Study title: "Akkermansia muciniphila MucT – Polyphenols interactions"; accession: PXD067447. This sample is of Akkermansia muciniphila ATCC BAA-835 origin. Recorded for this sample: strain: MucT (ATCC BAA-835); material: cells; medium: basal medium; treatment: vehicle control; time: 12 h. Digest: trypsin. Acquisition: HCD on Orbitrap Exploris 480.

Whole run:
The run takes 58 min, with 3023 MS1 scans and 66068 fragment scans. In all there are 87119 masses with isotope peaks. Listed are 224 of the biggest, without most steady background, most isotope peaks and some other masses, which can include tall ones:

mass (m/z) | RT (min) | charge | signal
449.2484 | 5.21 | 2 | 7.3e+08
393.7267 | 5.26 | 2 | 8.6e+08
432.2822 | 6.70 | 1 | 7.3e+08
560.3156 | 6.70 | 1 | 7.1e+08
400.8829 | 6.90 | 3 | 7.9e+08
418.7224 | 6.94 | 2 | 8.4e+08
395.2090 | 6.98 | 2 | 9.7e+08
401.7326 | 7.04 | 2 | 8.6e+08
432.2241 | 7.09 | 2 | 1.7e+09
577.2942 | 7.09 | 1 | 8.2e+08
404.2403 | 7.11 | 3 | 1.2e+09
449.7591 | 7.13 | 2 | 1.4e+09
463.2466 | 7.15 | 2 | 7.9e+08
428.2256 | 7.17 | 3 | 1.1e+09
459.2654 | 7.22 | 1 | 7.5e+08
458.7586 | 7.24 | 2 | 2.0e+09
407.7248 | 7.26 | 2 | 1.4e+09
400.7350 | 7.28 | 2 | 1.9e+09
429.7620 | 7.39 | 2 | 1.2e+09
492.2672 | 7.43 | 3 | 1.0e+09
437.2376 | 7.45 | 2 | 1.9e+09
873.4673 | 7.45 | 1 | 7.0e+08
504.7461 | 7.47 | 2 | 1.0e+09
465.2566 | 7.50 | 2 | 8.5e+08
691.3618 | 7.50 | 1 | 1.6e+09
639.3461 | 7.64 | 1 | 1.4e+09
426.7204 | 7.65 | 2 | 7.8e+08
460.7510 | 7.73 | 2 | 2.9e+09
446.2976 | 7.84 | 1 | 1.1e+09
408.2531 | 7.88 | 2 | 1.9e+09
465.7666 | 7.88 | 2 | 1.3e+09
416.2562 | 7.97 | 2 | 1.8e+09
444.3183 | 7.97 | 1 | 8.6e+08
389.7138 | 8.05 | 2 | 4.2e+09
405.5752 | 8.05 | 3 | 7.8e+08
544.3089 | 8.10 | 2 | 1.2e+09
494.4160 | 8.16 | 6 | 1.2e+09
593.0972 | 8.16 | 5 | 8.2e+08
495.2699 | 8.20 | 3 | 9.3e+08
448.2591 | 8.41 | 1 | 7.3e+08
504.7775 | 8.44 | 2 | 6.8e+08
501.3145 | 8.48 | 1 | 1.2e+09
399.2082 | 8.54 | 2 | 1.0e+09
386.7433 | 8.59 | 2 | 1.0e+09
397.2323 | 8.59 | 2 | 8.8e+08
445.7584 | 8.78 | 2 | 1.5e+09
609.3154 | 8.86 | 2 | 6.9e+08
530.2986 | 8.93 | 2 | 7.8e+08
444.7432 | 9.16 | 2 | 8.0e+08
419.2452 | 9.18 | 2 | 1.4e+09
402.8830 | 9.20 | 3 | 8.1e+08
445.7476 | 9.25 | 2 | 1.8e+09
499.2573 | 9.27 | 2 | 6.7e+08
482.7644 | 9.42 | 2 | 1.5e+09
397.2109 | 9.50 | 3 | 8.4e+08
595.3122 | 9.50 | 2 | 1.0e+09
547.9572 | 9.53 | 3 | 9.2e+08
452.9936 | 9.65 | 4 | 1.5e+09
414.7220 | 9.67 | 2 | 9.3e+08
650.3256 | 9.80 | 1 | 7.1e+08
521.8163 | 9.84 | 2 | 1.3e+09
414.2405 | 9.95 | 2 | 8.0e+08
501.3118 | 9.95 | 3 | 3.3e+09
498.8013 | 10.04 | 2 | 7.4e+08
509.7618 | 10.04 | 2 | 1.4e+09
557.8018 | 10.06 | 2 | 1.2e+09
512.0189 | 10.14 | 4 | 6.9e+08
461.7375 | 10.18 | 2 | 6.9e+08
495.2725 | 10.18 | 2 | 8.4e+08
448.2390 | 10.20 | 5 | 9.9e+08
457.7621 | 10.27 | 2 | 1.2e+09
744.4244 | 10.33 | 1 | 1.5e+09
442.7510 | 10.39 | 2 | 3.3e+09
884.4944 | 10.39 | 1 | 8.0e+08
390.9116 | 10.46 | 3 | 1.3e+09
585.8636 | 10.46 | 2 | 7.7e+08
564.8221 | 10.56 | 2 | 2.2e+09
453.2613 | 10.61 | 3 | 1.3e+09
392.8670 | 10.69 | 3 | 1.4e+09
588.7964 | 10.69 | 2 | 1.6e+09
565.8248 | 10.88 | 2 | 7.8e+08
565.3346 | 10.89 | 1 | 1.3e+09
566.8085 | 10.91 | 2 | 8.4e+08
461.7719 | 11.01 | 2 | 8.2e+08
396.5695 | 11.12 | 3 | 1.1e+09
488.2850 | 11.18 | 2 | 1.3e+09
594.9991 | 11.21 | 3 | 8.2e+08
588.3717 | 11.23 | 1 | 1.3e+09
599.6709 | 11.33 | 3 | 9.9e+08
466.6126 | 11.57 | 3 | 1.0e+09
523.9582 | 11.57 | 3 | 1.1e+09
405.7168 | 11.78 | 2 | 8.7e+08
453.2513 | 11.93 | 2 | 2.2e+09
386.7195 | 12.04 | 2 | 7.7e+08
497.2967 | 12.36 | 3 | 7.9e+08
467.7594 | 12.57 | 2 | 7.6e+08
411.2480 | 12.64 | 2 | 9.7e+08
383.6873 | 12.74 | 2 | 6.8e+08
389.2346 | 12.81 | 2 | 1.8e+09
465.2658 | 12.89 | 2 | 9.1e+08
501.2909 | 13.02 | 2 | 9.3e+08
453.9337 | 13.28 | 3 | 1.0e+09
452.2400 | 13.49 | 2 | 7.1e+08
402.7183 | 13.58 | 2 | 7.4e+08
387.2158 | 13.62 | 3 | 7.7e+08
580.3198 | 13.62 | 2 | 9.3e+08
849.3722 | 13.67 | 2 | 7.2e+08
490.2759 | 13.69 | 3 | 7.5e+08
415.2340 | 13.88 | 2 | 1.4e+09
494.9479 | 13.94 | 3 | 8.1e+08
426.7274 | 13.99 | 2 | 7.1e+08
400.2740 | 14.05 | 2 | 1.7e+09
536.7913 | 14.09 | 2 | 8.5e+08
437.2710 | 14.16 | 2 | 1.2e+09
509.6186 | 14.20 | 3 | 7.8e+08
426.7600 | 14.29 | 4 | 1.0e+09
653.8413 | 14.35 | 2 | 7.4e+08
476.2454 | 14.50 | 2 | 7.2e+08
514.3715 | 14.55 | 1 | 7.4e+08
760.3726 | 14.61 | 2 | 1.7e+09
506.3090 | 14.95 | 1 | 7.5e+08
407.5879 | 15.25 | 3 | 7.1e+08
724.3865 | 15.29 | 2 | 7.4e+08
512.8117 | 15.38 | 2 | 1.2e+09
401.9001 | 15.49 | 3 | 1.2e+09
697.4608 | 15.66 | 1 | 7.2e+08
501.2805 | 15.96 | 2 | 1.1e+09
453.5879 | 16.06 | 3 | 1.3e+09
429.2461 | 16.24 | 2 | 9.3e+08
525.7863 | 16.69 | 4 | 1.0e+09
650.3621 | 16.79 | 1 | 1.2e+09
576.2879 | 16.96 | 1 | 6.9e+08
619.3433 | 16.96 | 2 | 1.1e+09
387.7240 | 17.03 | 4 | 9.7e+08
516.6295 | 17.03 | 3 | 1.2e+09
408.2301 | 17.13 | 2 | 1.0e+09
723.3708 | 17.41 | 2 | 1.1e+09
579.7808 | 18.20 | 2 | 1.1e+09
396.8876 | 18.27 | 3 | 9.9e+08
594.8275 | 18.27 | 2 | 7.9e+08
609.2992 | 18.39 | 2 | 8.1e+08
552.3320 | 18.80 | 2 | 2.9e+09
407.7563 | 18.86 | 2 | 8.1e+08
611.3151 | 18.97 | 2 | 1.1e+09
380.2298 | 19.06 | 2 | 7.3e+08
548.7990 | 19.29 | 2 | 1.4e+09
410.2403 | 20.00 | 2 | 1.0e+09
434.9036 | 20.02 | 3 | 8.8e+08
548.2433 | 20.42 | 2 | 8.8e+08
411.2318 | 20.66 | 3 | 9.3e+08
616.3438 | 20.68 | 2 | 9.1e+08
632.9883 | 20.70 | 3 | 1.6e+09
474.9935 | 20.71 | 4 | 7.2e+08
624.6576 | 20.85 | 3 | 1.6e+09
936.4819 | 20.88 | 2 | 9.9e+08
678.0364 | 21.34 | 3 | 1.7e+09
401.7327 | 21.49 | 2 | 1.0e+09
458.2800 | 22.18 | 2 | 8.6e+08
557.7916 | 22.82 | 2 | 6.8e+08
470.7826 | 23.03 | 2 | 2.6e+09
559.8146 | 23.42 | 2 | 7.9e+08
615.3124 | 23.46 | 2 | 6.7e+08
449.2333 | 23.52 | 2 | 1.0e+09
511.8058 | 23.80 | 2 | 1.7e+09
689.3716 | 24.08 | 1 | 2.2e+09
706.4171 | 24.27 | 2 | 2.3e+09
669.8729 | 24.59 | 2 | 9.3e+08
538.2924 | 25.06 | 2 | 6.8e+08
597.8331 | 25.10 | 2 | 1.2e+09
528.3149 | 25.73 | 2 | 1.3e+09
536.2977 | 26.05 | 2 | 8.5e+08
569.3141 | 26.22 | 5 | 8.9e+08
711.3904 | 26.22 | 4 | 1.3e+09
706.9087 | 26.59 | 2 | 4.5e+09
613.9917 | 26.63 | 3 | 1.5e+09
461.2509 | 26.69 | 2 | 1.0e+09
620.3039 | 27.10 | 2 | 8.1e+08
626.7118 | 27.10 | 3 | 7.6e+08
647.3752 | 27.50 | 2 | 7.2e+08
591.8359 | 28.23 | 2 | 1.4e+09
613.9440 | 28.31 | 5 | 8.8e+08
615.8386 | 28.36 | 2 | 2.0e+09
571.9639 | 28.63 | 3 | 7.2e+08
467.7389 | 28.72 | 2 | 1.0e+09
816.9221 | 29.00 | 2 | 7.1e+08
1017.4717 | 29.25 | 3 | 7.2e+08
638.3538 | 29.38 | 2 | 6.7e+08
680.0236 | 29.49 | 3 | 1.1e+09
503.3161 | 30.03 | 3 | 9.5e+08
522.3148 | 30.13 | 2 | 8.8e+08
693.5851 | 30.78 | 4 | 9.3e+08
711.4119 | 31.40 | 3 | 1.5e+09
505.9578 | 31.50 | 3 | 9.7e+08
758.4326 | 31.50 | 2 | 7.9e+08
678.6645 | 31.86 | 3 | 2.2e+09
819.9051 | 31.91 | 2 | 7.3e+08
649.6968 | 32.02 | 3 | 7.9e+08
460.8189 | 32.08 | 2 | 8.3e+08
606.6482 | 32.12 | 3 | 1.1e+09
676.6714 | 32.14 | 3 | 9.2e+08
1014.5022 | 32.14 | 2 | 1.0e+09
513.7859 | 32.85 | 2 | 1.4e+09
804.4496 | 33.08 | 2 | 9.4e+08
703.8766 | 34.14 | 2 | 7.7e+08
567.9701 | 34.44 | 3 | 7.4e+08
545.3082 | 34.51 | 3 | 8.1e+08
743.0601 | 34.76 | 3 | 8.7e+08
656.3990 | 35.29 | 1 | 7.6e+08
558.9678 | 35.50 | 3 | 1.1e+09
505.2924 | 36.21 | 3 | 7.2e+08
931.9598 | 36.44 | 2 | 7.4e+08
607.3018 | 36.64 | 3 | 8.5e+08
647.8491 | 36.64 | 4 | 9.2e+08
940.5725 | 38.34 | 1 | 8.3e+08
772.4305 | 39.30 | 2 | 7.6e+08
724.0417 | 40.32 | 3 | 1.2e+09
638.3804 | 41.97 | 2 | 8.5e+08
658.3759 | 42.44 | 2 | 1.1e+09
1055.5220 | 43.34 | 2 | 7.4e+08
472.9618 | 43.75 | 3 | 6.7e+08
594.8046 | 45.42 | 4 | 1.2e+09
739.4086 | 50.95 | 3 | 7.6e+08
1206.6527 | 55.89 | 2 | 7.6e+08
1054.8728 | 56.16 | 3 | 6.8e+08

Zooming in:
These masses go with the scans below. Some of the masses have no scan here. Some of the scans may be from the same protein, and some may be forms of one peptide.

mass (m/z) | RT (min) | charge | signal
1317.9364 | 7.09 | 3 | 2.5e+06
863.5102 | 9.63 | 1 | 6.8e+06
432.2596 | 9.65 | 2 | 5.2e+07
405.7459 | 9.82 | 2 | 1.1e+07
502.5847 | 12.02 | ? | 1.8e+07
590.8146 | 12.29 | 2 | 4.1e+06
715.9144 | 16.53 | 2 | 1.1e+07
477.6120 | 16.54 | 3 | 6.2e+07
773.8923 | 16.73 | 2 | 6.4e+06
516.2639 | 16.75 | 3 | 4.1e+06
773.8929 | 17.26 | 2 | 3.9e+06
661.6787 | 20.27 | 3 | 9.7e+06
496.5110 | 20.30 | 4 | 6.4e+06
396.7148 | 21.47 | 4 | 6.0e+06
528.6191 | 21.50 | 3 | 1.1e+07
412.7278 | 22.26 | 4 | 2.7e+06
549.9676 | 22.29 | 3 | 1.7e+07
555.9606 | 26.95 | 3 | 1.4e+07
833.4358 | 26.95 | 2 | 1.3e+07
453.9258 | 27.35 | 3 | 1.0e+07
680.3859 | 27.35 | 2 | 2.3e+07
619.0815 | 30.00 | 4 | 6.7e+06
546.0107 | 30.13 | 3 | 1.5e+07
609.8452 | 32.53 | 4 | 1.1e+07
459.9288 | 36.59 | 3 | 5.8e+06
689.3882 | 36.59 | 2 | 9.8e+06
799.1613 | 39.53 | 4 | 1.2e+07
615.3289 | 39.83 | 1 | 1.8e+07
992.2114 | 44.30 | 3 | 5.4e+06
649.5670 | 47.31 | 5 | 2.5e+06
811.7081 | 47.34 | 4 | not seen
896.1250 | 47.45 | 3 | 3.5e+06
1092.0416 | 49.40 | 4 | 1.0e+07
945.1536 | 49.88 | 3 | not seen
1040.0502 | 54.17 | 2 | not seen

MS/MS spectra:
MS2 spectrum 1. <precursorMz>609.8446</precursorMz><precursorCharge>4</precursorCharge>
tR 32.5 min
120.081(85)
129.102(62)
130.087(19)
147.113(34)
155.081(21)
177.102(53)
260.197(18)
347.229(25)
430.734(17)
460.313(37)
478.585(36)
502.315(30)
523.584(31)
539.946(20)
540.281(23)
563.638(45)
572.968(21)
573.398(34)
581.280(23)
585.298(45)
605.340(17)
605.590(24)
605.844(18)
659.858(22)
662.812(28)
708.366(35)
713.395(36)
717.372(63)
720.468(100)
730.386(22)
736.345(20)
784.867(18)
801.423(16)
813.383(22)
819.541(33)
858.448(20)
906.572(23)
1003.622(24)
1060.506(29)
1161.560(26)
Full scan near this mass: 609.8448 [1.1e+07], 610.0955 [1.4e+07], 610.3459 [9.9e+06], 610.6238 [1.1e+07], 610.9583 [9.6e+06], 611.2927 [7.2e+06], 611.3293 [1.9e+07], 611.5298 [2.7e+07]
Peak identities: 147.11 y1 +K, 260.20 y2 +L, 347.23 y3 +S, 460.31 y4 +L, 573.40 y5 +L, 720.47 y6 +F, 819.54 y7 +V, 906.57 y8 +S, 1003.62 y9 +P, 502.32 y9++, 585.30 b5, 713.40 b6 +K, 430.73 b7++ +F, 659.86 b11++, 717.37 b12++ +D, 478.59 b12+++, 539.95 b14+++ +PS, 572.97 b15+++ +V, 129.10 y1-H2O, 130.09 y1-NH3, 708.37 b12-H2O++, 605.34 parent-H2O++++, 605.59 parent-NH3++++, 120.08 immonium F, 540.28 b14+++ 13C, 605.84 parent-NH3++++ 13C
Best hit: RGEIEKFQTTKDPSVFLLSLK [99%]
Apparently also in the isolation window: GFGPFYTSDGAGEHFLK (3+), giving 730.39 y6, 801.42 y7, 858.45 y8, 1060.51 y10, 1161.56 y11

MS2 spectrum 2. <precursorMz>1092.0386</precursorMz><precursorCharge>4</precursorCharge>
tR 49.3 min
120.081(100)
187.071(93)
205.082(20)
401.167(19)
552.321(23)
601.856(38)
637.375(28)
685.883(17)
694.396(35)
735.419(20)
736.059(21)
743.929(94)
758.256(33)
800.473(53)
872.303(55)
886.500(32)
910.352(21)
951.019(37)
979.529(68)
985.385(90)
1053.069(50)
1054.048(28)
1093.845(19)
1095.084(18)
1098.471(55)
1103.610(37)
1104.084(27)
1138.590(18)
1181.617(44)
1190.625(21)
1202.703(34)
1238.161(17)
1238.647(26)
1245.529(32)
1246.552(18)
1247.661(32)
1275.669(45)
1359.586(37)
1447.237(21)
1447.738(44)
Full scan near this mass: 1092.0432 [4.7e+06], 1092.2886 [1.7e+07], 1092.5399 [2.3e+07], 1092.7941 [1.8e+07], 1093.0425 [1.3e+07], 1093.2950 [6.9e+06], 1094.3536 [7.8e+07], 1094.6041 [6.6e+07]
Peak identities: 205.08 y2 +EG, 758.26 y7, 872.30 y8 +N, 985.39 y9 +L, 1098.47 y10 +I, 1245.53 y11 +F, 1359.59 y12 +N, 552.32 b9++, 1202.70 b10 +V, 601.86 b10++, 637.38 b11++ +A, 694.40 b12++ +N, 743.93 b13++ +V, 800.47 b14++ +L, 886.50 b16++ +GD, 951.02 b17++ +E, 979.53 b18++ +G, 1053.07 b19++ +F, 736.06 b20+++ +T, 1190.63 b22++ +SS, 1275.67 b24++ +LG, 1447.24 b27++ +IDD, 187.07 y2-H2O, 685.88 b12-NH3++, 735.42 b13-NH3++, 1095.08 b20-NH3++, 1138.59 b21-NH3++, 1181.62 b22-H2O++, 1238.16 b23-H2O++, 1238.65 b23-NH3++, 401.17 int GIDD, 120.08 immonium F, 1447.74 b27++ 13C
Best hit: ILQHQKNQLVANVLGDEGFTSSLGIDDLNFILNHGDDEEG [99%]

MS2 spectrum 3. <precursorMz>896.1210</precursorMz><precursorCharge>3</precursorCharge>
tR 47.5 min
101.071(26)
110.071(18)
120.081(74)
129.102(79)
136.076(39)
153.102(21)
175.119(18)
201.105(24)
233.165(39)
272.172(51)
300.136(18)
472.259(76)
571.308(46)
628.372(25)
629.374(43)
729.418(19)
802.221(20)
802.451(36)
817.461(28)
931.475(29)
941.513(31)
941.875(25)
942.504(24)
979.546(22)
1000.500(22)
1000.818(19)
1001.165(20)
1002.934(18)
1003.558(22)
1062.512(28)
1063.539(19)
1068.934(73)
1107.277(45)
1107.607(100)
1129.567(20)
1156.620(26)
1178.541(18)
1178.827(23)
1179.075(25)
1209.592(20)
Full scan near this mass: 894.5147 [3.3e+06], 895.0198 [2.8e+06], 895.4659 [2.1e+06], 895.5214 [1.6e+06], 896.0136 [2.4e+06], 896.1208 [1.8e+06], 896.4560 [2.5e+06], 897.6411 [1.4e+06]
Peak identities: 472.26 y4, 931.48 y8, 1062.51 y9 +M, 1209.59 y10 +F, 817.46 b7, 129.10 y1-H2O, 101.07 immonium Q, 120.08 immonium F, 136.08 immonium Y
Best hit: VPFLNVFPSQANYFMCEVKPPMK [60%] / anything else [40%]

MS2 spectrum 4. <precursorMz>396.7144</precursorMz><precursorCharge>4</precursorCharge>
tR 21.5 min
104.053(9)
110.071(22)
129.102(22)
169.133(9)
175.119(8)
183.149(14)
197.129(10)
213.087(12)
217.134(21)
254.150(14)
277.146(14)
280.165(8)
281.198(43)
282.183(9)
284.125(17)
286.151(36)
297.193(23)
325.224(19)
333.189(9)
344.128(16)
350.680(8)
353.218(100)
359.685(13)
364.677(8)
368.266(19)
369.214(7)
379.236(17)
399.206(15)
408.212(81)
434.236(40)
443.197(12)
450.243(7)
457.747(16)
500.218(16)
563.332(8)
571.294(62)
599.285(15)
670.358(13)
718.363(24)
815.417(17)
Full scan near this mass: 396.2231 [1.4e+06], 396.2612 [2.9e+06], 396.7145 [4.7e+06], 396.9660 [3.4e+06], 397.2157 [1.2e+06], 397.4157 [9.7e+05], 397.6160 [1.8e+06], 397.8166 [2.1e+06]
Peak identities: 175.12 y1 +R, 333.19 y3 +AS, 434.24 y4 +T, 718.36 y6 +FH, 359.69 y6++, 815.42 y7 +P, 408.21 y7++, 457.75 y8++ +V, 325.22 b3 +VKP, 571.29 b5 +DM, 286.15 b5++, 670.36 b6 +V, 350.68 y6-H2O++, 399.21 y7-H2O++, 277.15 b5-H2O++, 169.13 int VP-CO, 197.13 int VP, 213.09 int PD, 344.13 int PDM, 443.20 int PDMV, 104.05 immonium M, 110.07 immonium H
Best hit: VKPDMVVPFHTASR [99%]

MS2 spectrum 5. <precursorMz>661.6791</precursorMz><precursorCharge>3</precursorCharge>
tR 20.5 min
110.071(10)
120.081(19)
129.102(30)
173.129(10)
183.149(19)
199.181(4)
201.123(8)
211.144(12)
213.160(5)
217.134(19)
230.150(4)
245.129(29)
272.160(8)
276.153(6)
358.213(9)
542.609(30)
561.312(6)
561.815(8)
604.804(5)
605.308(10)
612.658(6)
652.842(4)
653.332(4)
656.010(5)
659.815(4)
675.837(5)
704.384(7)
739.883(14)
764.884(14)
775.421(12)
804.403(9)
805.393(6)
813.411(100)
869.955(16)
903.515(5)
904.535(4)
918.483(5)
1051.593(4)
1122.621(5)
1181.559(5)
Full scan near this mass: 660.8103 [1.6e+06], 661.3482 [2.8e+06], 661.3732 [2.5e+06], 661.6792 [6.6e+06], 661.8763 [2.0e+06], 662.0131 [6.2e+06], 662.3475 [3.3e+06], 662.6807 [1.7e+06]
Peak identities: 276.15 y2 +KE, 1181.56 y11, 659.82 y12++ +H, 764.88 y14++ +PL, 813.41 y15++ +P, 542.61 y15+++, 869.96 y16++ +L, 612.66 y17+++ +P, 245.13 b2 +FP, 358.21 b3 +L, 918.48 b17++, 804.40 y15-H2O++, 217.13 a2, 183.15 int PL-CO, 211.14 int PL, 230.15 int KT, 110.07 immonium H, 120.08 immonium F
Best hit: FPLPPLHSGKTNESTTKE [90%]

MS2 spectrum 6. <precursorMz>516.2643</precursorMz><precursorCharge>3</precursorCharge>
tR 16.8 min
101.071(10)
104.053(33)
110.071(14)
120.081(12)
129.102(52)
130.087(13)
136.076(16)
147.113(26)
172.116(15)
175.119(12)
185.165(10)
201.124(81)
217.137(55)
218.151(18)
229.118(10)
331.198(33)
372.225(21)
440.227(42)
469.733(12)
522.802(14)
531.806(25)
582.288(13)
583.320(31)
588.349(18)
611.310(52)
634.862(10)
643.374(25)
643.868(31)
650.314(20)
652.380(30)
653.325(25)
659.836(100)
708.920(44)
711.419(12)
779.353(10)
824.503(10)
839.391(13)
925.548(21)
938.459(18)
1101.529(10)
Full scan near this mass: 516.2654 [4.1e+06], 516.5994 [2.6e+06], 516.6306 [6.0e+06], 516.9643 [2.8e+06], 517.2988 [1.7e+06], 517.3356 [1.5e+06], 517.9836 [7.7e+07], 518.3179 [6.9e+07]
Peak identities: 147.11 y1 +K, 218.15 y2 +A, 611.31 y10++, 659.84 y11++ +P, 440.23 y11+++, 229.12 b2 +DL, 938.46 b8, 469.73 b8++, 129.10 y1-H2O, 130.09 y1-NH3, 201.12 a2, 136.08 immonium Y
Best hit: DLPPRTEEEVYAK [90%]
Apparently also in the isolation window: MLQLHTIKPNPGAK (3+), giving 372.23 y4, 583.32 y6, 711.42 y7, 824.50 y8, 925.55 y9

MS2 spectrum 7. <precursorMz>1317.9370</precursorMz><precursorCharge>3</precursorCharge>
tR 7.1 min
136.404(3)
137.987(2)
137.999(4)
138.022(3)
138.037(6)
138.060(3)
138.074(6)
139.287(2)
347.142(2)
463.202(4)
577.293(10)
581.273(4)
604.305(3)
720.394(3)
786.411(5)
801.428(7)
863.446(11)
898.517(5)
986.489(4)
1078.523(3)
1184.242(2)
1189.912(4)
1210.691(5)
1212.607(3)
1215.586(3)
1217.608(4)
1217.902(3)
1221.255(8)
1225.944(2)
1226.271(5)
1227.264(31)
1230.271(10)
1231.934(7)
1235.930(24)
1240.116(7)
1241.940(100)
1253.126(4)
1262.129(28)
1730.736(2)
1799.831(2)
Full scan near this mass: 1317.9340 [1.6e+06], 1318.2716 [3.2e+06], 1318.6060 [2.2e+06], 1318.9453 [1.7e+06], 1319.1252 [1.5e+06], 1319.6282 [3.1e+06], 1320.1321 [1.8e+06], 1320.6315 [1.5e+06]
Peak identities: nothing assigned
Best hit: no confident match

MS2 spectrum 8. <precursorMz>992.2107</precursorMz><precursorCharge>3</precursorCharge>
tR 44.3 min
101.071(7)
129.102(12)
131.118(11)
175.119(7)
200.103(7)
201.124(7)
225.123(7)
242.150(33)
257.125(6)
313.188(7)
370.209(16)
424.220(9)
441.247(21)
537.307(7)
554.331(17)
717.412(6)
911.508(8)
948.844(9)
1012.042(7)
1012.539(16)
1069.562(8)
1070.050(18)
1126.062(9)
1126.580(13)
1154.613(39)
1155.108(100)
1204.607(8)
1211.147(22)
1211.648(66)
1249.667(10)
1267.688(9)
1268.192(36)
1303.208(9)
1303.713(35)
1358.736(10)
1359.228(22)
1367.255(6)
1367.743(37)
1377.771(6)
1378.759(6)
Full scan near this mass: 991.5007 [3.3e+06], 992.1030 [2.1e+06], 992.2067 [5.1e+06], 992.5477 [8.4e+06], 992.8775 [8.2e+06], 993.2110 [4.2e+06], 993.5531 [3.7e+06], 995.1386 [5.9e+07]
Peak identities: 175.12 y1 +R, 717.41 y6, 1249.67 y11, 1377.77 y12 +K, 1012.04 y18++, 1069.56 y19++ +D, 1211.15 y22++ +LGL, 1267.69 y23++ +L, 1303.21 y24++ +A, 242.15 b2 +IQ, 370.21 b3 +Q, 441.25 b4 +A, 554.33 b5 +L, 1154.61 b11, 1358.74 y25-NH3++, 225.12 b2-NH3, 424.22 b4-NH3, 537.31 b5-NH3, 313.19 int QAL, 101.07 immonium Q, 1012.54 y18++ 13C, 1359.23 y25-NH3++ 13C
Best hit: IQQALLGLDSDESVKKNSFAILQGLMR [90%]

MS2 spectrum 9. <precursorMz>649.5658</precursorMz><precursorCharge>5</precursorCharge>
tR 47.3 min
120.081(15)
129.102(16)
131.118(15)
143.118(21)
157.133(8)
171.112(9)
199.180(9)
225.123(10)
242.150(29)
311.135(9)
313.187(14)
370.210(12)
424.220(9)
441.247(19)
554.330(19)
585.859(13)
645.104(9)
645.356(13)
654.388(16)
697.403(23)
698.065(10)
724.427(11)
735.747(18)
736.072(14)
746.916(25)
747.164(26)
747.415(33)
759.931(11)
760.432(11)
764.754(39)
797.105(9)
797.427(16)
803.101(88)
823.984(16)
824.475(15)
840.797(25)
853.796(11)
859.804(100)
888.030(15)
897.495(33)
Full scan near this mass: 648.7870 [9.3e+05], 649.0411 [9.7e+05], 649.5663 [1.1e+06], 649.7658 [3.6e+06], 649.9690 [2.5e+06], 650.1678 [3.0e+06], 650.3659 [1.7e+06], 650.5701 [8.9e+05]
Against scan 8, this peptide measures about 269.18 Da heavier. Recurring here: scan 8's b2, b3, b4 and b5.
Peak identities: 585.86 y10++, 759.93 y13++ +NSF, 823.98 y14++ +K, 888.03 y15++ +K, 654.39 y17+++ +SV, 697.40 y18+++ +E, 735.75 y19+++ +D, 764.75 y20+++ +S, 803.10 y21+++ +D, 840.80 y22+++ +L, 859.80 y23+++ +G, 897.50 y24+++ +L, 242.15 b2 +IQ, 370.21 b3 +Q, 441.25 b4 +A, 554.33 b5 +L, 724.43 b7 +LG, 225.12 b2-NH3, 424.22 b4-NH3, 143.12 int LG-CO, 171.11 int LG, 313.19 int QAL, 120.08 immonium F, 760.43 y13++ 13C
Best hit: IQQALLGLDSDESVKKNSFAILQGLMRLR [99%]

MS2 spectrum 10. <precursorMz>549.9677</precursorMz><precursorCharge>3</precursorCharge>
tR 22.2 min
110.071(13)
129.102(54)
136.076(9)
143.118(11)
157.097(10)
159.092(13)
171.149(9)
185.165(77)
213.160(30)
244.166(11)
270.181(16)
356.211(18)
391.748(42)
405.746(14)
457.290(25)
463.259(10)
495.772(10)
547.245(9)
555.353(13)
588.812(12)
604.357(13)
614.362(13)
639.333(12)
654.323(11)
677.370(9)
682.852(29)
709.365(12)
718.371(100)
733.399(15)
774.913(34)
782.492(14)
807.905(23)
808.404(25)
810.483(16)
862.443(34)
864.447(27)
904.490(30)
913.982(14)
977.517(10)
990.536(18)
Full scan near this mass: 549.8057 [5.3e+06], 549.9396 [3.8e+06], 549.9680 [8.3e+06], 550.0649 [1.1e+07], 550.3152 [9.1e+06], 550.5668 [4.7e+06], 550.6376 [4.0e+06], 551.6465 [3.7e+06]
Peak identities: 457.29 y4, 604.36 y5 +F, 733.40 y6 +E, 862.44 y7 +E, 990.54 y8 +K, 495.77 y8++, 588.81 y9++ +W, 639.33 y10++ +T, 682.85 y11++ +S, 718.37 y12++ +A, 774.91 y13++ +L, 213.16 b2 +VL, 129.10 y1-H2O, 709.37 y12-H2O++, 185.17 a2, 159.09 immonium W
Best hit: VLASTWKEEFPGRK [99%]
Apparently also in the isolation window: SIRKEPVPSLSVPDHPLTPK (4+), giving 244.17 y2, 555.35 y5, 614.36 b5, 810.48 b7, 904.49 y8

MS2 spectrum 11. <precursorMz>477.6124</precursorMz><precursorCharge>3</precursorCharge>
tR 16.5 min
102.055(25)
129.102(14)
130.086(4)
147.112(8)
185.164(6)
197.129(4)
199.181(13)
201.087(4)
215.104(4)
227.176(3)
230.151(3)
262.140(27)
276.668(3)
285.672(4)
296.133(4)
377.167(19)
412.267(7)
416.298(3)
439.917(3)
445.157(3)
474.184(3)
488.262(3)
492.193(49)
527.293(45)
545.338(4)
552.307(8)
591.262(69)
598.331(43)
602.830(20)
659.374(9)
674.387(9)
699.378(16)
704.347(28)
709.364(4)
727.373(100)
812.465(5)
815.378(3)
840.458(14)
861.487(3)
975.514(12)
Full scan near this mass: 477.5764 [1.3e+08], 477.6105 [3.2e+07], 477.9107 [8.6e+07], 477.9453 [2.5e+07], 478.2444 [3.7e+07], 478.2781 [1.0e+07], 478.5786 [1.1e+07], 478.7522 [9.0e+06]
Peak identities: 416.30 y3 +KIR, 545.34 y4 +E, 674.39 y5 +E, 975.51 y8 +DSV, 488.26 y8++, 552.31 y9++ +K, 602.83 y10++ +T, 659.37 y11++ +L, 439.92 y11+++, 227.18 b2 +LL, 199.18 a2, 102.06 immonium E
Best hit: LLTKDSVEEKIR [90%]
Apparently also in the isolation window: GRVVDAEIVDDDK (3+), giving 147.11 y1, 262.14 y2, 377.17 y3, 412.27 b4, 492.19 y4, 527.29 b5, 591.26 y5, 598.33 b6, 704.35 y6, 727.37 b7, 840.46 b8

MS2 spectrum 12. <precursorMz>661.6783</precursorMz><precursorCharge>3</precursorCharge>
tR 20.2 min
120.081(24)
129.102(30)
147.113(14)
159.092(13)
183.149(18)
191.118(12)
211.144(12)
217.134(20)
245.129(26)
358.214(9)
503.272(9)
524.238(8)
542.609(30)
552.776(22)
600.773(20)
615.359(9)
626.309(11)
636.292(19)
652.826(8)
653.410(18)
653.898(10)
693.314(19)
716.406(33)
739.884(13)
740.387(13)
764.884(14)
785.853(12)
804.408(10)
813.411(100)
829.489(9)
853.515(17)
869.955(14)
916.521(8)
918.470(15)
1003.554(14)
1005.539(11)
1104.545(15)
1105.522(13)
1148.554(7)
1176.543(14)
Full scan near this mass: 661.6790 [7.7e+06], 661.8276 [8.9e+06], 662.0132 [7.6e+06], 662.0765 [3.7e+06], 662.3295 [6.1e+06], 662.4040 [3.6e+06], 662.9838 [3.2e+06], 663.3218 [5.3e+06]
Same precursor as scan 5 and at about the same time. Shared peaks include that scan's b2, b3, y14++, y15++, y15+++ and y16++.
Peak identities: 764.88 y14++, 813.41 y15++ +P, 542.61 y15+++, 869.96 y16++ +L, 245.13 b2 +FP, 358.21 b3 +L, 804.41 y15-H2O++, 217.13 a2, 120.08 immonium F
Best hit: FPLPPLHSGKTNESTTKE [60%] / anything else [40%]
Apparently also in the isolation window: AGREYIHNSGDANQGASSITQQLAR (4+), giving 615.36 y5, 716.41 y6, 829.49 y7, 916.52 y8, 1003.55 y9

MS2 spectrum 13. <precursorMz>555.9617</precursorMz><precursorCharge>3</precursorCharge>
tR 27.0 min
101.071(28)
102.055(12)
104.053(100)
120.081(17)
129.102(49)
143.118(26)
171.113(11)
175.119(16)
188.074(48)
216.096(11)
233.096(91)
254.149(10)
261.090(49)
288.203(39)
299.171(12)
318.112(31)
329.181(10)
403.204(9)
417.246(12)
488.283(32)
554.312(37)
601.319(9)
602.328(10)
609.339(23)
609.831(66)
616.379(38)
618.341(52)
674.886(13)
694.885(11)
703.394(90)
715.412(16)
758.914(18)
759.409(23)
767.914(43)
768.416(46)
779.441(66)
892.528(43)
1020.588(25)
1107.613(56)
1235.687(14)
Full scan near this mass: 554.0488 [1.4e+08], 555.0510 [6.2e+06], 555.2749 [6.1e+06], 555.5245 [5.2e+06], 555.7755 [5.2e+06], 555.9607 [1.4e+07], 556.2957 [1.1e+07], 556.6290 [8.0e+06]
Peak identities: 175.12 y1 +R, 288.20 y2 +L, 417.25 y3 +E, 488.28 y4 +A, 616.38 y5 +K, 779.44 y6 +Y, 892.53 y7 +L, 1020.59 y8 +Q, 1107.61 y9 +S, 554.31 y9++, 618.34 y10++ +Q, 674.89 y11++ +I, 703.39 y12++ +G, 767.91 y13++ +E, 261.09 b2 +ME, 318.11 b3 +G, 609.34 y10-H2O++, 609.83 y10-NH3++, 694.89 y12-NH3++, 758.91 y13-H2O++, 759.41 y13-NH3++, 233.10 a2, 143.12 int GI-CO, 171.11 int GI, 216.10 int QS, 299.17 int GIQ, 329.18 int IQS, 101.07 immonium Q, 102.06 immonium E, 104.05 immonium M, 768.42 y13++ 13C
Best hit: MEGIQSQLYKAELR [99%]

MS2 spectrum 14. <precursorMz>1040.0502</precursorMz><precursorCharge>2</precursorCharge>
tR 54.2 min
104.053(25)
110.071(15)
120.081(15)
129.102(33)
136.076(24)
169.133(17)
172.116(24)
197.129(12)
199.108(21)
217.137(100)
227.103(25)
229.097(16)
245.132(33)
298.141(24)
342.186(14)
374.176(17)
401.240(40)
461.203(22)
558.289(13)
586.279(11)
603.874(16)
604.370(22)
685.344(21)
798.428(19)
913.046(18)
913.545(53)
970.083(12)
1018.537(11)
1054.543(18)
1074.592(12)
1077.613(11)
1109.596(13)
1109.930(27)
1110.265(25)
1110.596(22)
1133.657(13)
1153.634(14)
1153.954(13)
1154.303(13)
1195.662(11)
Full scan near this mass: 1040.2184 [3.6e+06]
Peak identities: nothing assigned
Best hit: unassigned

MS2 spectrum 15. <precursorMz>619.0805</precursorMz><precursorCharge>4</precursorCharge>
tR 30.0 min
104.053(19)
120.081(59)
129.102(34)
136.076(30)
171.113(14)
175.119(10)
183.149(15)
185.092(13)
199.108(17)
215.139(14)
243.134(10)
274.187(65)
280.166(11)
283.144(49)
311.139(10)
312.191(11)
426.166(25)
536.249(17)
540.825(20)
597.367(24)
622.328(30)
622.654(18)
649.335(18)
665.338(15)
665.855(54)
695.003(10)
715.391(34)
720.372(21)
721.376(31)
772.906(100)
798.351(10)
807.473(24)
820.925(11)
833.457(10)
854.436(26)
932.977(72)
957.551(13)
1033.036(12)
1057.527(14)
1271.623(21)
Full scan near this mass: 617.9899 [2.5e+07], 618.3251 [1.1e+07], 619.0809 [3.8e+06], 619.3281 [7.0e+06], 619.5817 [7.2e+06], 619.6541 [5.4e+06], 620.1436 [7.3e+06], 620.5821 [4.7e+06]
Peak identities: 175.12 y1 +R, 536.25 y4 +ETM, 649.34 y5 +L, 720.37 y6 +A, 833.46 y7 +L, 932.98 y17++, 1033.04 y19++ +SL, 721.38 y20+++ +P, 199.11 b2 +TP, 312.19 b3 +I, 820.93 b16++, 171.11 a2, 104.05 immonium M
Best hit: TPIPSLPGAHQRENAALALETMR [90%]

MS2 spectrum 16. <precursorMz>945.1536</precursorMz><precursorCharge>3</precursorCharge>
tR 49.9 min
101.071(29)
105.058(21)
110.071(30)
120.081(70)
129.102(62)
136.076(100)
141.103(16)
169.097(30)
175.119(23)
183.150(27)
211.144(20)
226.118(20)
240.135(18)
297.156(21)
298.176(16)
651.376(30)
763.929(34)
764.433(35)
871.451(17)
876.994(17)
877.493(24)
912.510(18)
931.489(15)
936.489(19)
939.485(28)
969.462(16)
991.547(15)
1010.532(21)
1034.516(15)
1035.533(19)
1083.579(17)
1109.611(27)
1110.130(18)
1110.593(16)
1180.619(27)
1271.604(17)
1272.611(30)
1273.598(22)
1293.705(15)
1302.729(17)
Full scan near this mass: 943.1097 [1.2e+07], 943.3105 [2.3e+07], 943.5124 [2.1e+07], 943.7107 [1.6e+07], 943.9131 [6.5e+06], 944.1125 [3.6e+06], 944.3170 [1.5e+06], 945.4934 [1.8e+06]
Peak identities: nothing assigned
Best hit: unknown

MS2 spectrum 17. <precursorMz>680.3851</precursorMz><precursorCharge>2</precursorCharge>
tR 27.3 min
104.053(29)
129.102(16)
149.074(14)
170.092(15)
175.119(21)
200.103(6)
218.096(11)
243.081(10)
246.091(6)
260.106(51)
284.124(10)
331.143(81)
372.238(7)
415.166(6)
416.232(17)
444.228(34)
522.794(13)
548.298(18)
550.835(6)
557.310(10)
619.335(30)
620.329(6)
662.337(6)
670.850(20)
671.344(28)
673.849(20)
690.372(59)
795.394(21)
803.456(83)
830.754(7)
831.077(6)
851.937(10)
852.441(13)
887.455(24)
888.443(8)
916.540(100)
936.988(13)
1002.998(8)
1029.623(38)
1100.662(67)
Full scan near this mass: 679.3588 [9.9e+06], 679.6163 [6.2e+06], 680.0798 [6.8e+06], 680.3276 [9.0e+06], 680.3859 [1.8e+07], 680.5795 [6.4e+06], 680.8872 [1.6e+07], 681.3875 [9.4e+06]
Peak identities: 175.12 y1 +R, 548.30 y5, 619.34 y6 +A, 690.37 y7 +A, 803.46 y8 +L, 916.54 y9 +I, 1029.62 y10 +I, 1100.66 y11 +A, 550.84 y11++, 260.11 b2 +MQ, 331.14 b3 +A, 444.23 b4 +I, 557.31 b5 +I, 243.08 b2-NH3, 416.23 a4, 200.10 int QA, 246.09 int GMG, 104.05 immonium M
Best hit: MQAIILAAGMGKR [99%]

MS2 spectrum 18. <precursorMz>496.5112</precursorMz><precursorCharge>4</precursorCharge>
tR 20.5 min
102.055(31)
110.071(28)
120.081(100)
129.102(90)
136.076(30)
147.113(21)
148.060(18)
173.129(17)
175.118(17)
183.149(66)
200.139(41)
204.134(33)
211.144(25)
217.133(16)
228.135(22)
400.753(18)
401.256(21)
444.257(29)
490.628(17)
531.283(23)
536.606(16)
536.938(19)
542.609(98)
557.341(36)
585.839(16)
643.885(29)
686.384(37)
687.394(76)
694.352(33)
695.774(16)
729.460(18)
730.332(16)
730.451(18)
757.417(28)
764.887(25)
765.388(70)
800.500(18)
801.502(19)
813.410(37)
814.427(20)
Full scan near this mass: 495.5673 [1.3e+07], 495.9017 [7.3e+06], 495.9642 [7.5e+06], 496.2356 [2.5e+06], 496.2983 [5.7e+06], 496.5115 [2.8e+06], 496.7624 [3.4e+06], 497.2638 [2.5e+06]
The same neutral mass as scan 5, in a different charge state and at about the same time. The peaks in common include scan 5's y14++, y15++ and y15+++.
Peak identities: 148.06 y1 +E, 764.89 y14++, 813.41 y15++ +P, 542.61 y15+++, 217.13 a2, 102.06 immonium E, 110.07 immonium H, 120.08 immonium F
Best hit: FPLPPLHSGKTNESTTKE [60%] / anything else [40%]
Apparently also in the isolation window: RLSSLEAGKNLLGK (3+), giving 147.11 y1, 204.13 y2, 444.26 b4, 557.34 b5, 686.38 b6, 729.46 y7, 757.42 b7, 800.50 y8

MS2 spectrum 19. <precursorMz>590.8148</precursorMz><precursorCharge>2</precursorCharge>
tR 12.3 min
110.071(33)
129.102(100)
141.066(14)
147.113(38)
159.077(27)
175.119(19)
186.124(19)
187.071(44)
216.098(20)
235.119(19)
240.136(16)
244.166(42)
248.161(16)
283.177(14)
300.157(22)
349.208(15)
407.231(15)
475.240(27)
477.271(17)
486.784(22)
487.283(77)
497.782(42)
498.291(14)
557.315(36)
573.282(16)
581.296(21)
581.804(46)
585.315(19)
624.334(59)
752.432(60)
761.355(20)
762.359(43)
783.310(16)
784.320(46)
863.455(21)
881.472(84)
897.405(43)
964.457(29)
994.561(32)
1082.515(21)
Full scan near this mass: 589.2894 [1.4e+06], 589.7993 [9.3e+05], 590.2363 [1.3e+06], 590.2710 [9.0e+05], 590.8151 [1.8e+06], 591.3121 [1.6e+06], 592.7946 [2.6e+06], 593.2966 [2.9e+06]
Peak identities: 147.11 y1 +K, 248.16 y2 +T, 349.21 y3 +T, 477.27 y4 +Q, 624.33 y5 +F, 752.43 y6 +K, 881.47 y7 +E, 994.56 y8 +I, 497.78 y8++, 187.07 b2 +GE, 300.16 b3 +I, 129.10 y1-H2O, 863.46 y7-H2O, 159.08 a2, 581.80 parent-H2O++
Best hit: GEIEKFQTTK [99%]

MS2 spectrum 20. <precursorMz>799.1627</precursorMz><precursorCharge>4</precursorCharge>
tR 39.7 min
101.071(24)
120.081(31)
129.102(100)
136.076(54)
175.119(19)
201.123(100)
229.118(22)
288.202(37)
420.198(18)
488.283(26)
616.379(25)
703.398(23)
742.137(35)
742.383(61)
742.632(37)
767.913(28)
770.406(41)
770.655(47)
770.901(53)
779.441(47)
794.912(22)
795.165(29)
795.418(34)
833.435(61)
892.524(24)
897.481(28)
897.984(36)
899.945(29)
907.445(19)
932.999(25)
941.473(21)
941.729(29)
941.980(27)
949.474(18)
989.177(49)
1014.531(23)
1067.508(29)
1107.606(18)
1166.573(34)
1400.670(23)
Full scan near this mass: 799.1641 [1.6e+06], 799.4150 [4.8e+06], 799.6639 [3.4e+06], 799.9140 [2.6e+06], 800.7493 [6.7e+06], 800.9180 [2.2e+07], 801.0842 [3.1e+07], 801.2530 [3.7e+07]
Against scan 13, this peptide measures about 1527.76 Da heavier. The peaks in common include scan 13's y2, y4, y5, y6, y7, y9, y12++ and y13++.
Peak identities: 175.12 y1 +R, 288.20 y2 +L, 488.28 y4 +AE, 616.38 y5 +K, 779.44 y6 +Y, 892.52 y7 +L, 1107.61 y9 +SQ, 703.40 y12++ +GIQ, 767.91 y13++ +E, 833.44 y14++ +M, 897.48 y15++ +K, 933.00 y16++ +A, 1014.53 y17++ +Y, 989.18 y25+++, 742.14 y25++++, 770.41 y26++++ +L, 229.12 b2 +DL, 1067.51 b9, 1166.57 b10 +V, 1400.67 b12 +YA, 201.12 a2, 794.91 parent-NH3++++, 101.07 immonium Q, 136.08 immonium Y, 742.38 y25++++ 13C, 742.63 y25++++ 13C2, 770.66 y26++++ 13C, 770.90 y26++++ 13C2, 795.17 parent-NH3++++ 13C, 795.42 parent-NH3++++ 13C2, 897.98 y15++ 13C
Best hit: DLPPRTEEEVYAKMEGIQSQLYKAELR [99%]

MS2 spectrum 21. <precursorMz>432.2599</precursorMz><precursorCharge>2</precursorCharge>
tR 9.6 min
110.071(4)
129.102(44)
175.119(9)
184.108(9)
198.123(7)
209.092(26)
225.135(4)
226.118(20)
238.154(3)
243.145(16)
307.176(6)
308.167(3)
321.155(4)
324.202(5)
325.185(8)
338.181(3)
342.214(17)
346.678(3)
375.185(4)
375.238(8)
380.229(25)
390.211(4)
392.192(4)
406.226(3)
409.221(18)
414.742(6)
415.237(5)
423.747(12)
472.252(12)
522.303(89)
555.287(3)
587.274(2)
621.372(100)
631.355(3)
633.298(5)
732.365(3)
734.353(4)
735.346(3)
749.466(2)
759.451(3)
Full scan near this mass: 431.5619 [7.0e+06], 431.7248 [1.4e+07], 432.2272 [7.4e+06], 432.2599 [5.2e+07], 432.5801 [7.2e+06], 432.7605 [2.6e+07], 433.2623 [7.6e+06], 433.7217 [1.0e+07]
Peak identities: 175.12 y1 +R, 338.18 y2 +Y, 409.22 y3 +A, 522.30 y4 +I, 621.37 y5 +V, 749.47 y6 +K, 375.24 y6++, 243.15 b2 +NK, 342.21 b3 +V, 321.16 y2-NH3, 392.19 y3-NH3, 225.14 b2-H2O, 226.12 b2-NH3, 324.20 b3-H2O, 325.19 b3-NH3, 423.75 parent-NH3++
Best hit: NKVIAYR [99%]

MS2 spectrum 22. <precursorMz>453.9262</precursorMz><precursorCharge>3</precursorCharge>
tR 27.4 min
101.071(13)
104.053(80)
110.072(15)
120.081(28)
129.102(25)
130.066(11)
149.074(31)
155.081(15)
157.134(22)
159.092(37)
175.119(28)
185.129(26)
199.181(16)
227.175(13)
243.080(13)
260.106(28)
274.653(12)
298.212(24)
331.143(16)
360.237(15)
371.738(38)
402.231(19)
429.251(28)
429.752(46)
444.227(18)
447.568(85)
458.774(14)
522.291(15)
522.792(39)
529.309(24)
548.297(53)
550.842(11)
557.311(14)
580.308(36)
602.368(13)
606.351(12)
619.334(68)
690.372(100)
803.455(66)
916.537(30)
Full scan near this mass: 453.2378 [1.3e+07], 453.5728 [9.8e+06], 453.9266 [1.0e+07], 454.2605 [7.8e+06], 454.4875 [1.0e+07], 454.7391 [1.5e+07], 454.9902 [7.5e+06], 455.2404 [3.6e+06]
Same neutral mass as scan 17, at another charge and at about the same time. Recurring here: that scan's b4, b5, y1, y5, y6, y7, y8 and y9.
Peak identities: 175.12 y1 +R, 360.24 y3 +GK, 548.30 y5 +GM, 274.65 y5++, 619.33 y6 +A, 690.37 y7 +A, 803.46 y8 +L, 402.23 y8++, 916.54 y9 +I, 458.77 y9++, 260.11 b2 +MQ, 331.14 b3 +A, 444.23 b4 +I, 557.31 b5 +I, 606.35 y12-NH3++, 243.08 b2-NH3, 157.13 int AI-CO, 185.13 int AI, 199.18 int II-CO, 227.18 int II, 298.21 int AII, 101.07 immonium Q, 104.05 immonium M
Best hit: MQAIILAAGMGKR [99%]

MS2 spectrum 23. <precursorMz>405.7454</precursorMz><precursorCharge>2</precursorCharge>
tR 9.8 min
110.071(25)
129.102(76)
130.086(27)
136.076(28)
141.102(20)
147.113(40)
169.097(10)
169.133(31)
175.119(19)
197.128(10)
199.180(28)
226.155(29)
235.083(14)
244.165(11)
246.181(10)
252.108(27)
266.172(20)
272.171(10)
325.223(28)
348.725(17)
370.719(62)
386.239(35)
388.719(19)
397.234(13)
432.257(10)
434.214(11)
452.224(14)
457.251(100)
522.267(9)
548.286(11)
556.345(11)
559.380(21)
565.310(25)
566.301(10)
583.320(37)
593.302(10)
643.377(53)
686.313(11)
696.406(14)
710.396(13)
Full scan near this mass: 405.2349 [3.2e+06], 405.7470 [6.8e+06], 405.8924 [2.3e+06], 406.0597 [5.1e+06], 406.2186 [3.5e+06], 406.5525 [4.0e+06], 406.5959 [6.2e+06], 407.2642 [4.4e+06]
Peak identities: 147.11 y1 +K, 246.18 y2 +V, 559.38 y5 +SIL, 348.73 y6++ +H, 252.11 b2 +NH, 452.22 b4 +SI, 565.31 b5 +L, 129.10 y1-H2O, 130.09 y1-NH3, 235.08 b2-NH3, 434.21 b4-H2O, 548.29 b5-NH3, 397.23 parent-NH3++, 110.07 immonium H
Best hit: NHSILVK [99%]

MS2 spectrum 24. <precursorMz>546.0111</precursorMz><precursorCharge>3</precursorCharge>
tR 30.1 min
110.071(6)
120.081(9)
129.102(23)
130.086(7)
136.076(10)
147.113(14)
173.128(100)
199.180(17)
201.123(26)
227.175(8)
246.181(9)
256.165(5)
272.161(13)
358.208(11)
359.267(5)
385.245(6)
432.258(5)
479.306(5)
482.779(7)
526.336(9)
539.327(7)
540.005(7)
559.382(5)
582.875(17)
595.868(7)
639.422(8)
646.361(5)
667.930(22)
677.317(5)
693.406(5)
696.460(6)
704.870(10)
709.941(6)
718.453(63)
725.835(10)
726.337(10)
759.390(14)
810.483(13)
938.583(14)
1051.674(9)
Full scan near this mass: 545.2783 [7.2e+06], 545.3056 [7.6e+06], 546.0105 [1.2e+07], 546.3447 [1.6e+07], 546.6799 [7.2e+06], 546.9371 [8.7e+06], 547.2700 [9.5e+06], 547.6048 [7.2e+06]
Compared with scan 23, the neutral mass is about 825.54 Da heavier. Recurring here: that scan's y1, y2 and y5.
Peak identities: 147.11 y1 +K, 246.18 y2 +V, 359.27 y3 +L, 559.38 y5 +SI, 810.48 y7 +NH, 938.58 y8 +K, 1051.67 y9 +L, 526.34 y9++, 582.88 y10++ +L, 639.42 y11++ +L, 667.93 y12++ +G, 718.45 y13++ +T, 479.31 y13+++, 201.12 b2 +SL, 539.33 b10++, 129.10 y1-H2O, 130.09 y1-NH3, 709.94 y13-NH3++, 173.13 a2, 540.01 parent-H2O+++, 199.18 int LL-CO, 227.18 int LL, 272.16 int LTG, 385.25 int LTGL, 110.07 immonium H
Best hit: SLTGLLLKNHSILVK [99%]

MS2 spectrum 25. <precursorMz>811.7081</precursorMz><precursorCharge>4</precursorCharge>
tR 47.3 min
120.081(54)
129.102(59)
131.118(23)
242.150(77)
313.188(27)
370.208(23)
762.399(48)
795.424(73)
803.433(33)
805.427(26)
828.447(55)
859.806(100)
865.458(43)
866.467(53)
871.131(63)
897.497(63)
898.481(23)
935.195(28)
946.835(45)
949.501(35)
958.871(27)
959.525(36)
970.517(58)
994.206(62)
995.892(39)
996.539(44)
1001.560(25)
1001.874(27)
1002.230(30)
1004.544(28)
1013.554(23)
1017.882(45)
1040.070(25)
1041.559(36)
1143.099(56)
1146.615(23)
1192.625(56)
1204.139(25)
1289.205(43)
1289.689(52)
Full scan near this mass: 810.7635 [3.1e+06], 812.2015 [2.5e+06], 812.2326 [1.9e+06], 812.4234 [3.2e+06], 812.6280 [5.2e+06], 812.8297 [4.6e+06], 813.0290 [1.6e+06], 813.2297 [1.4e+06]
Same neutral mass as scan 9, in a different charge state and at about the same time. The peaks in common include scan 9's b2, b3, y23+++ and y24+++.
Peak identities: 1146.62 y20++, 1204.14 y21++ +D, 1289.21 y23++ +GL, 859.81 y23+++, 897.50 y24+++ +L, 935.20 y25+++ +L, 958.87 y26+++ +A, 1001.56 y27+++ +Q, 242.15 b2 +IQ, 370.21 b3 +Q, 313.19 int QAL, 120.08 immonium F
Best hit: IQQALLGLDSDESVKKNSFAILQGLMRLR [90%]

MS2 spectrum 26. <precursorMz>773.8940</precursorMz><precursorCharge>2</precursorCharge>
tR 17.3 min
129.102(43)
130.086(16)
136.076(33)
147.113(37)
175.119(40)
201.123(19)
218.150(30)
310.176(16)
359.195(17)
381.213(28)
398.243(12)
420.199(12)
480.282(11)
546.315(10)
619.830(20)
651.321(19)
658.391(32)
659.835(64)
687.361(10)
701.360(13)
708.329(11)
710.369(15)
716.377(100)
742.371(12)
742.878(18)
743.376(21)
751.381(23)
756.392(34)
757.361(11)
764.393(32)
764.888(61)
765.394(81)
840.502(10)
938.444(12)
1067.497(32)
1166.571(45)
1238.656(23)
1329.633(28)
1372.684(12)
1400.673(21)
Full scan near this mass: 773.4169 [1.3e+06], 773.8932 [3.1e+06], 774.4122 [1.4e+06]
Same neutral mass as scan 6, in a different charge state. Recurring here: scan 6's y1, y2 and y11++.
Peak identities: 147.11 y1 +K, 218.15 y2 +A, 381.21 y3 +Y, 480.28 y4 +V, 659.84 y11++, 716.38 y12++ +L, 1067.50 b9, 1166.57 b10 +V, 1329.63 b11 +Y, 1400.67 b12 +A, 129.10 y1-H2O, 130.09 y1-NH3, 651.32 y11-NH3++, 201.12 a2, 764.89 parent-H2O++, 136.08 immonium Y, 765.39 parent-H2O++ 13C
Best hit: DLPPRTEEEVYAK [99%]

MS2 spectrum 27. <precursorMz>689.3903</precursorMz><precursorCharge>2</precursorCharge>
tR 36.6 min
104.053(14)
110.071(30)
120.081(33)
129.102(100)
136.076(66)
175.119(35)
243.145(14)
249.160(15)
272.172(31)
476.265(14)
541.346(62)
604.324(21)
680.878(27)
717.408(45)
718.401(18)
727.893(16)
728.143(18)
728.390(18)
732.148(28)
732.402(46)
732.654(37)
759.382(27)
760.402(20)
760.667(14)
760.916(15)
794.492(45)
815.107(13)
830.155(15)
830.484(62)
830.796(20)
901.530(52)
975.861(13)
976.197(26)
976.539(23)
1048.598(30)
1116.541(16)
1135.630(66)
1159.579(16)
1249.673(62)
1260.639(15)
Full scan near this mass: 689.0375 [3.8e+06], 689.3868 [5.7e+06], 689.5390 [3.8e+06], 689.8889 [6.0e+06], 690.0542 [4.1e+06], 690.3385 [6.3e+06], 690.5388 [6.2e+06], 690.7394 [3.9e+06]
Compared with scan 8, the neutral mass is about 1596.84 Da lighter. The peaks in common include that scan's y1, y6 and y11.
Peak identities: 175.12 y1 +R, 476.27 y4 +GLM, 604.32 y5 +Q, 717.41 y6 +L, 830.48 y7 +I, 901.53 y8 +A, 1048.60 y9 +F, 1135.63 y10 +S, 1249.67 y11 +N, 243.15 b2 +KN, 680.88 parent-NH3++, 104.05 immonium M, 120.08 immonium F
Best hit: KNSFAILQGLMR [99%]

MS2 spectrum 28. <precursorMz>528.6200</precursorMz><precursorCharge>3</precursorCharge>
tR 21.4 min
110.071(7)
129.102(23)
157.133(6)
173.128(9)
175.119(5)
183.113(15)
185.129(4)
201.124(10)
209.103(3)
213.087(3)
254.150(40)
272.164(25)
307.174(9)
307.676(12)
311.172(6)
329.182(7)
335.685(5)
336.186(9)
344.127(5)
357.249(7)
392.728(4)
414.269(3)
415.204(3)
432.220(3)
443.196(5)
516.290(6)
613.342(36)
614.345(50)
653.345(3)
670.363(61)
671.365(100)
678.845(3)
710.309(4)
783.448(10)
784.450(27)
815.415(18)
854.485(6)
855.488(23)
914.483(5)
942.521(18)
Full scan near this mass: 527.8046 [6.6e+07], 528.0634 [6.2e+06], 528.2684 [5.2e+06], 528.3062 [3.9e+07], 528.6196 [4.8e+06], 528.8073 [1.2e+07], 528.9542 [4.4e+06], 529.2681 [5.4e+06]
Same neutral mass as scan 4, in a different charge state and at about the same time. Recurring here: scan 4's b6, y1 and y7.
Peak identities: 175.12 y1 +R, 815.42 y7, 914.48 y8 +V, 678.85 y12++, 670.36 b6, 335.69 b6++, 653.35 b6-NH3, 110.07 immonium H
Best hit: VKPDMVVPFHTASR [90%]
Apparently also in the isolation window: LSALGPGGLNR (2+), giving 201.12 b2, 516.29 y5, 613.34 y6, 783.45 y8, 854.49 y9

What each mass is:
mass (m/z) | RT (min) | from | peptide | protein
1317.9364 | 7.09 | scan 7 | unlabelled | -
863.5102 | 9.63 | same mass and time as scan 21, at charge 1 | NKVIAYR | Non-specific serine/threonine protein kinase (B2UMN1)
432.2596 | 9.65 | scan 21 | NKVIAYR | Non-specific serine/threonine protein kinase (B2UMN1)
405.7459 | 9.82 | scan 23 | NHSILVK | Aminotransferase (B2UML1)
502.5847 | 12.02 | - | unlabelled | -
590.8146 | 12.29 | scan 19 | GEIEKFQTTK | Non-specific serine/threonine protein kinase (B2UMN1)
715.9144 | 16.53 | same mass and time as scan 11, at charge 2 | LLTKDSVEEKIR | Non-specific serine/threonine protein kinase (B2UMN1)
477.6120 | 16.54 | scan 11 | LLTKDSVEEKIR | Non-specific serine/threonine protein kinase (B2UMN1)
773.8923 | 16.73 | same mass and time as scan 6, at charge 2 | DLPPRTEEEVYAK | Non-specific serine/threonine protein kinase (B2UMN1)
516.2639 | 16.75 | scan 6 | DLPPRTEEEVYAK | Non-specific serine/threonine protein kinase (B2UMN1)
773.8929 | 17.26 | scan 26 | DLPPRTEEEVYAK | Non-specific serine/threonine protein kinase (B2UMN1)
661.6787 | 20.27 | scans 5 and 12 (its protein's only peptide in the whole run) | FPLPPLHSGKTNESTTKE | AI-2E family transporter (B2UQ21) (rests on one peptide)
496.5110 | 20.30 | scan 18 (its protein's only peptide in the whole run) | FPLPPLHSGKTNESTTKE (uncertain) | AI-2E family transporter (B2UQ21), if the peptide is right (rests on one peptide)
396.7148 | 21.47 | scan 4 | VKPDMVVPFHTASR | Aminotransferase (B2UML1)
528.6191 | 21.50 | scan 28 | VKPDMVVPFHTASR | Aminotransferase (B2UML1)
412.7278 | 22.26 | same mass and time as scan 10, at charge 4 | VLASTWKEEFPGRK | Dihydrofolate synthase/folylpolyglutamate synthase (B2UQL5)
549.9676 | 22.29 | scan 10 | VLASTWKEEFPGRK | Dihydrofolate synthase/folylpolyglutamate synthase (B2UQL5)
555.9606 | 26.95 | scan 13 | MEGIQSQLYKAELR | Non-specific serine/threonine protein kinase (B2UMN1)
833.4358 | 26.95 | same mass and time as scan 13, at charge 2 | MEGIQSQLYKAELR | Non-specific serine/threonine protein kinase (B2UMN1)
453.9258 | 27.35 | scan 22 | MQAIILAAGMGKR | Aminotransferase (B2UML1)
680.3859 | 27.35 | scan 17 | MQAIILAAGMGKR | Aminotransferase (B2UML1)
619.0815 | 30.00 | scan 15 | TPIPSLPGAHQRENAALALETMR | Dihydrofolate synthase/folylpolyglutamate synthase (B2UQL5)
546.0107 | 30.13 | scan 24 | SLTGLLLKNHSILVK | Aminotransferase (B2UML1)
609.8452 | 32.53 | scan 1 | RGEIEKFQTTKDPSVFLLSLK | Non-specific serine/threonine protein kinase (B2UMN1)
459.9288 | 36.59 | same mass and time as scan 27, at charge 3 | KNSFAILQGLMR | Non-specific serine/threonine protein kinase (B2UMN1)
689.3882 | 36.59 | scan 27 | KNSFAILQGLMR | Non-specific serine/threonine protein kinase (B2UMN1)
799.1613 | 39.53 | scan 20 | DLPPRTEEEVYAKMEGIQSQLYKAELR | Non-specific serine/threonine protein kinase (B2UMN1)
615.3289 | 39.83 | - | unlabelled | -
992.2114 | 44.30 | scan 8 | IQQALLGLDSDESVKKNSFAILQGLMR | Non-specific serine/threonine protein kinase (B2UMN1)
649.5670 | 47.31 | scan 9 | IQQALLGLDSDESVKKNSFAILQGLMRLR | Non-specific serine/threonine protein kinase (B2UMN1)
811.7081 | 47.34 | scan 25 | IQQALLGLDSDESVKKNSFAILQGLMRLR | Non-specific serine/threonine protein kinase (B2UMN1)
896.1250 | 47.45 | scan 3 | VPFLNVFPSQANYFMCEVKPPMK (uncertain) | Aminotransferase (B2UML1), if the peptide is right
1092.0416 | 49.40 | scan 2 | ILQHQKNQLVANVLGDEGFTSSLGIDDLNFILNHGDDEEG | Non-specific serine/threonine protein kinase (B2UMN1)
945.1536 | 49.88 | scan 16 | unlabelled | -
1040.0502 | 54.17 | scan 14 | unlabelled | -

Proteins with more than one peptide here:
- Scans 1, 2, 6, 8, 9, 11, 13, 19, 20, 21, 25, 26 and 27: 11 peptides of Non-specific serine/threonine protein kinase (Amuc_1769, B2UMN1). These scans cover residues 924-950, 952-980, 1053-1073 and 1113-1171 of its 1171 residues.
- Scans 4, 17, 22, 23, 24 and 28: 4 peptides of Aminotransferase (Amuc_1749, B2UML1). These scans cover residues 1-13, 357-370 and 557-571 of its 630 residues. Scan 3 may belong here too.
- Scans 10 and 15: 2 peptides of Dihydrofolate synthase/folylpolyglutamate synthase (Amuc_0918, B2UQL5). These scans cover residues 223-245 and 290-303 of its 404 residues.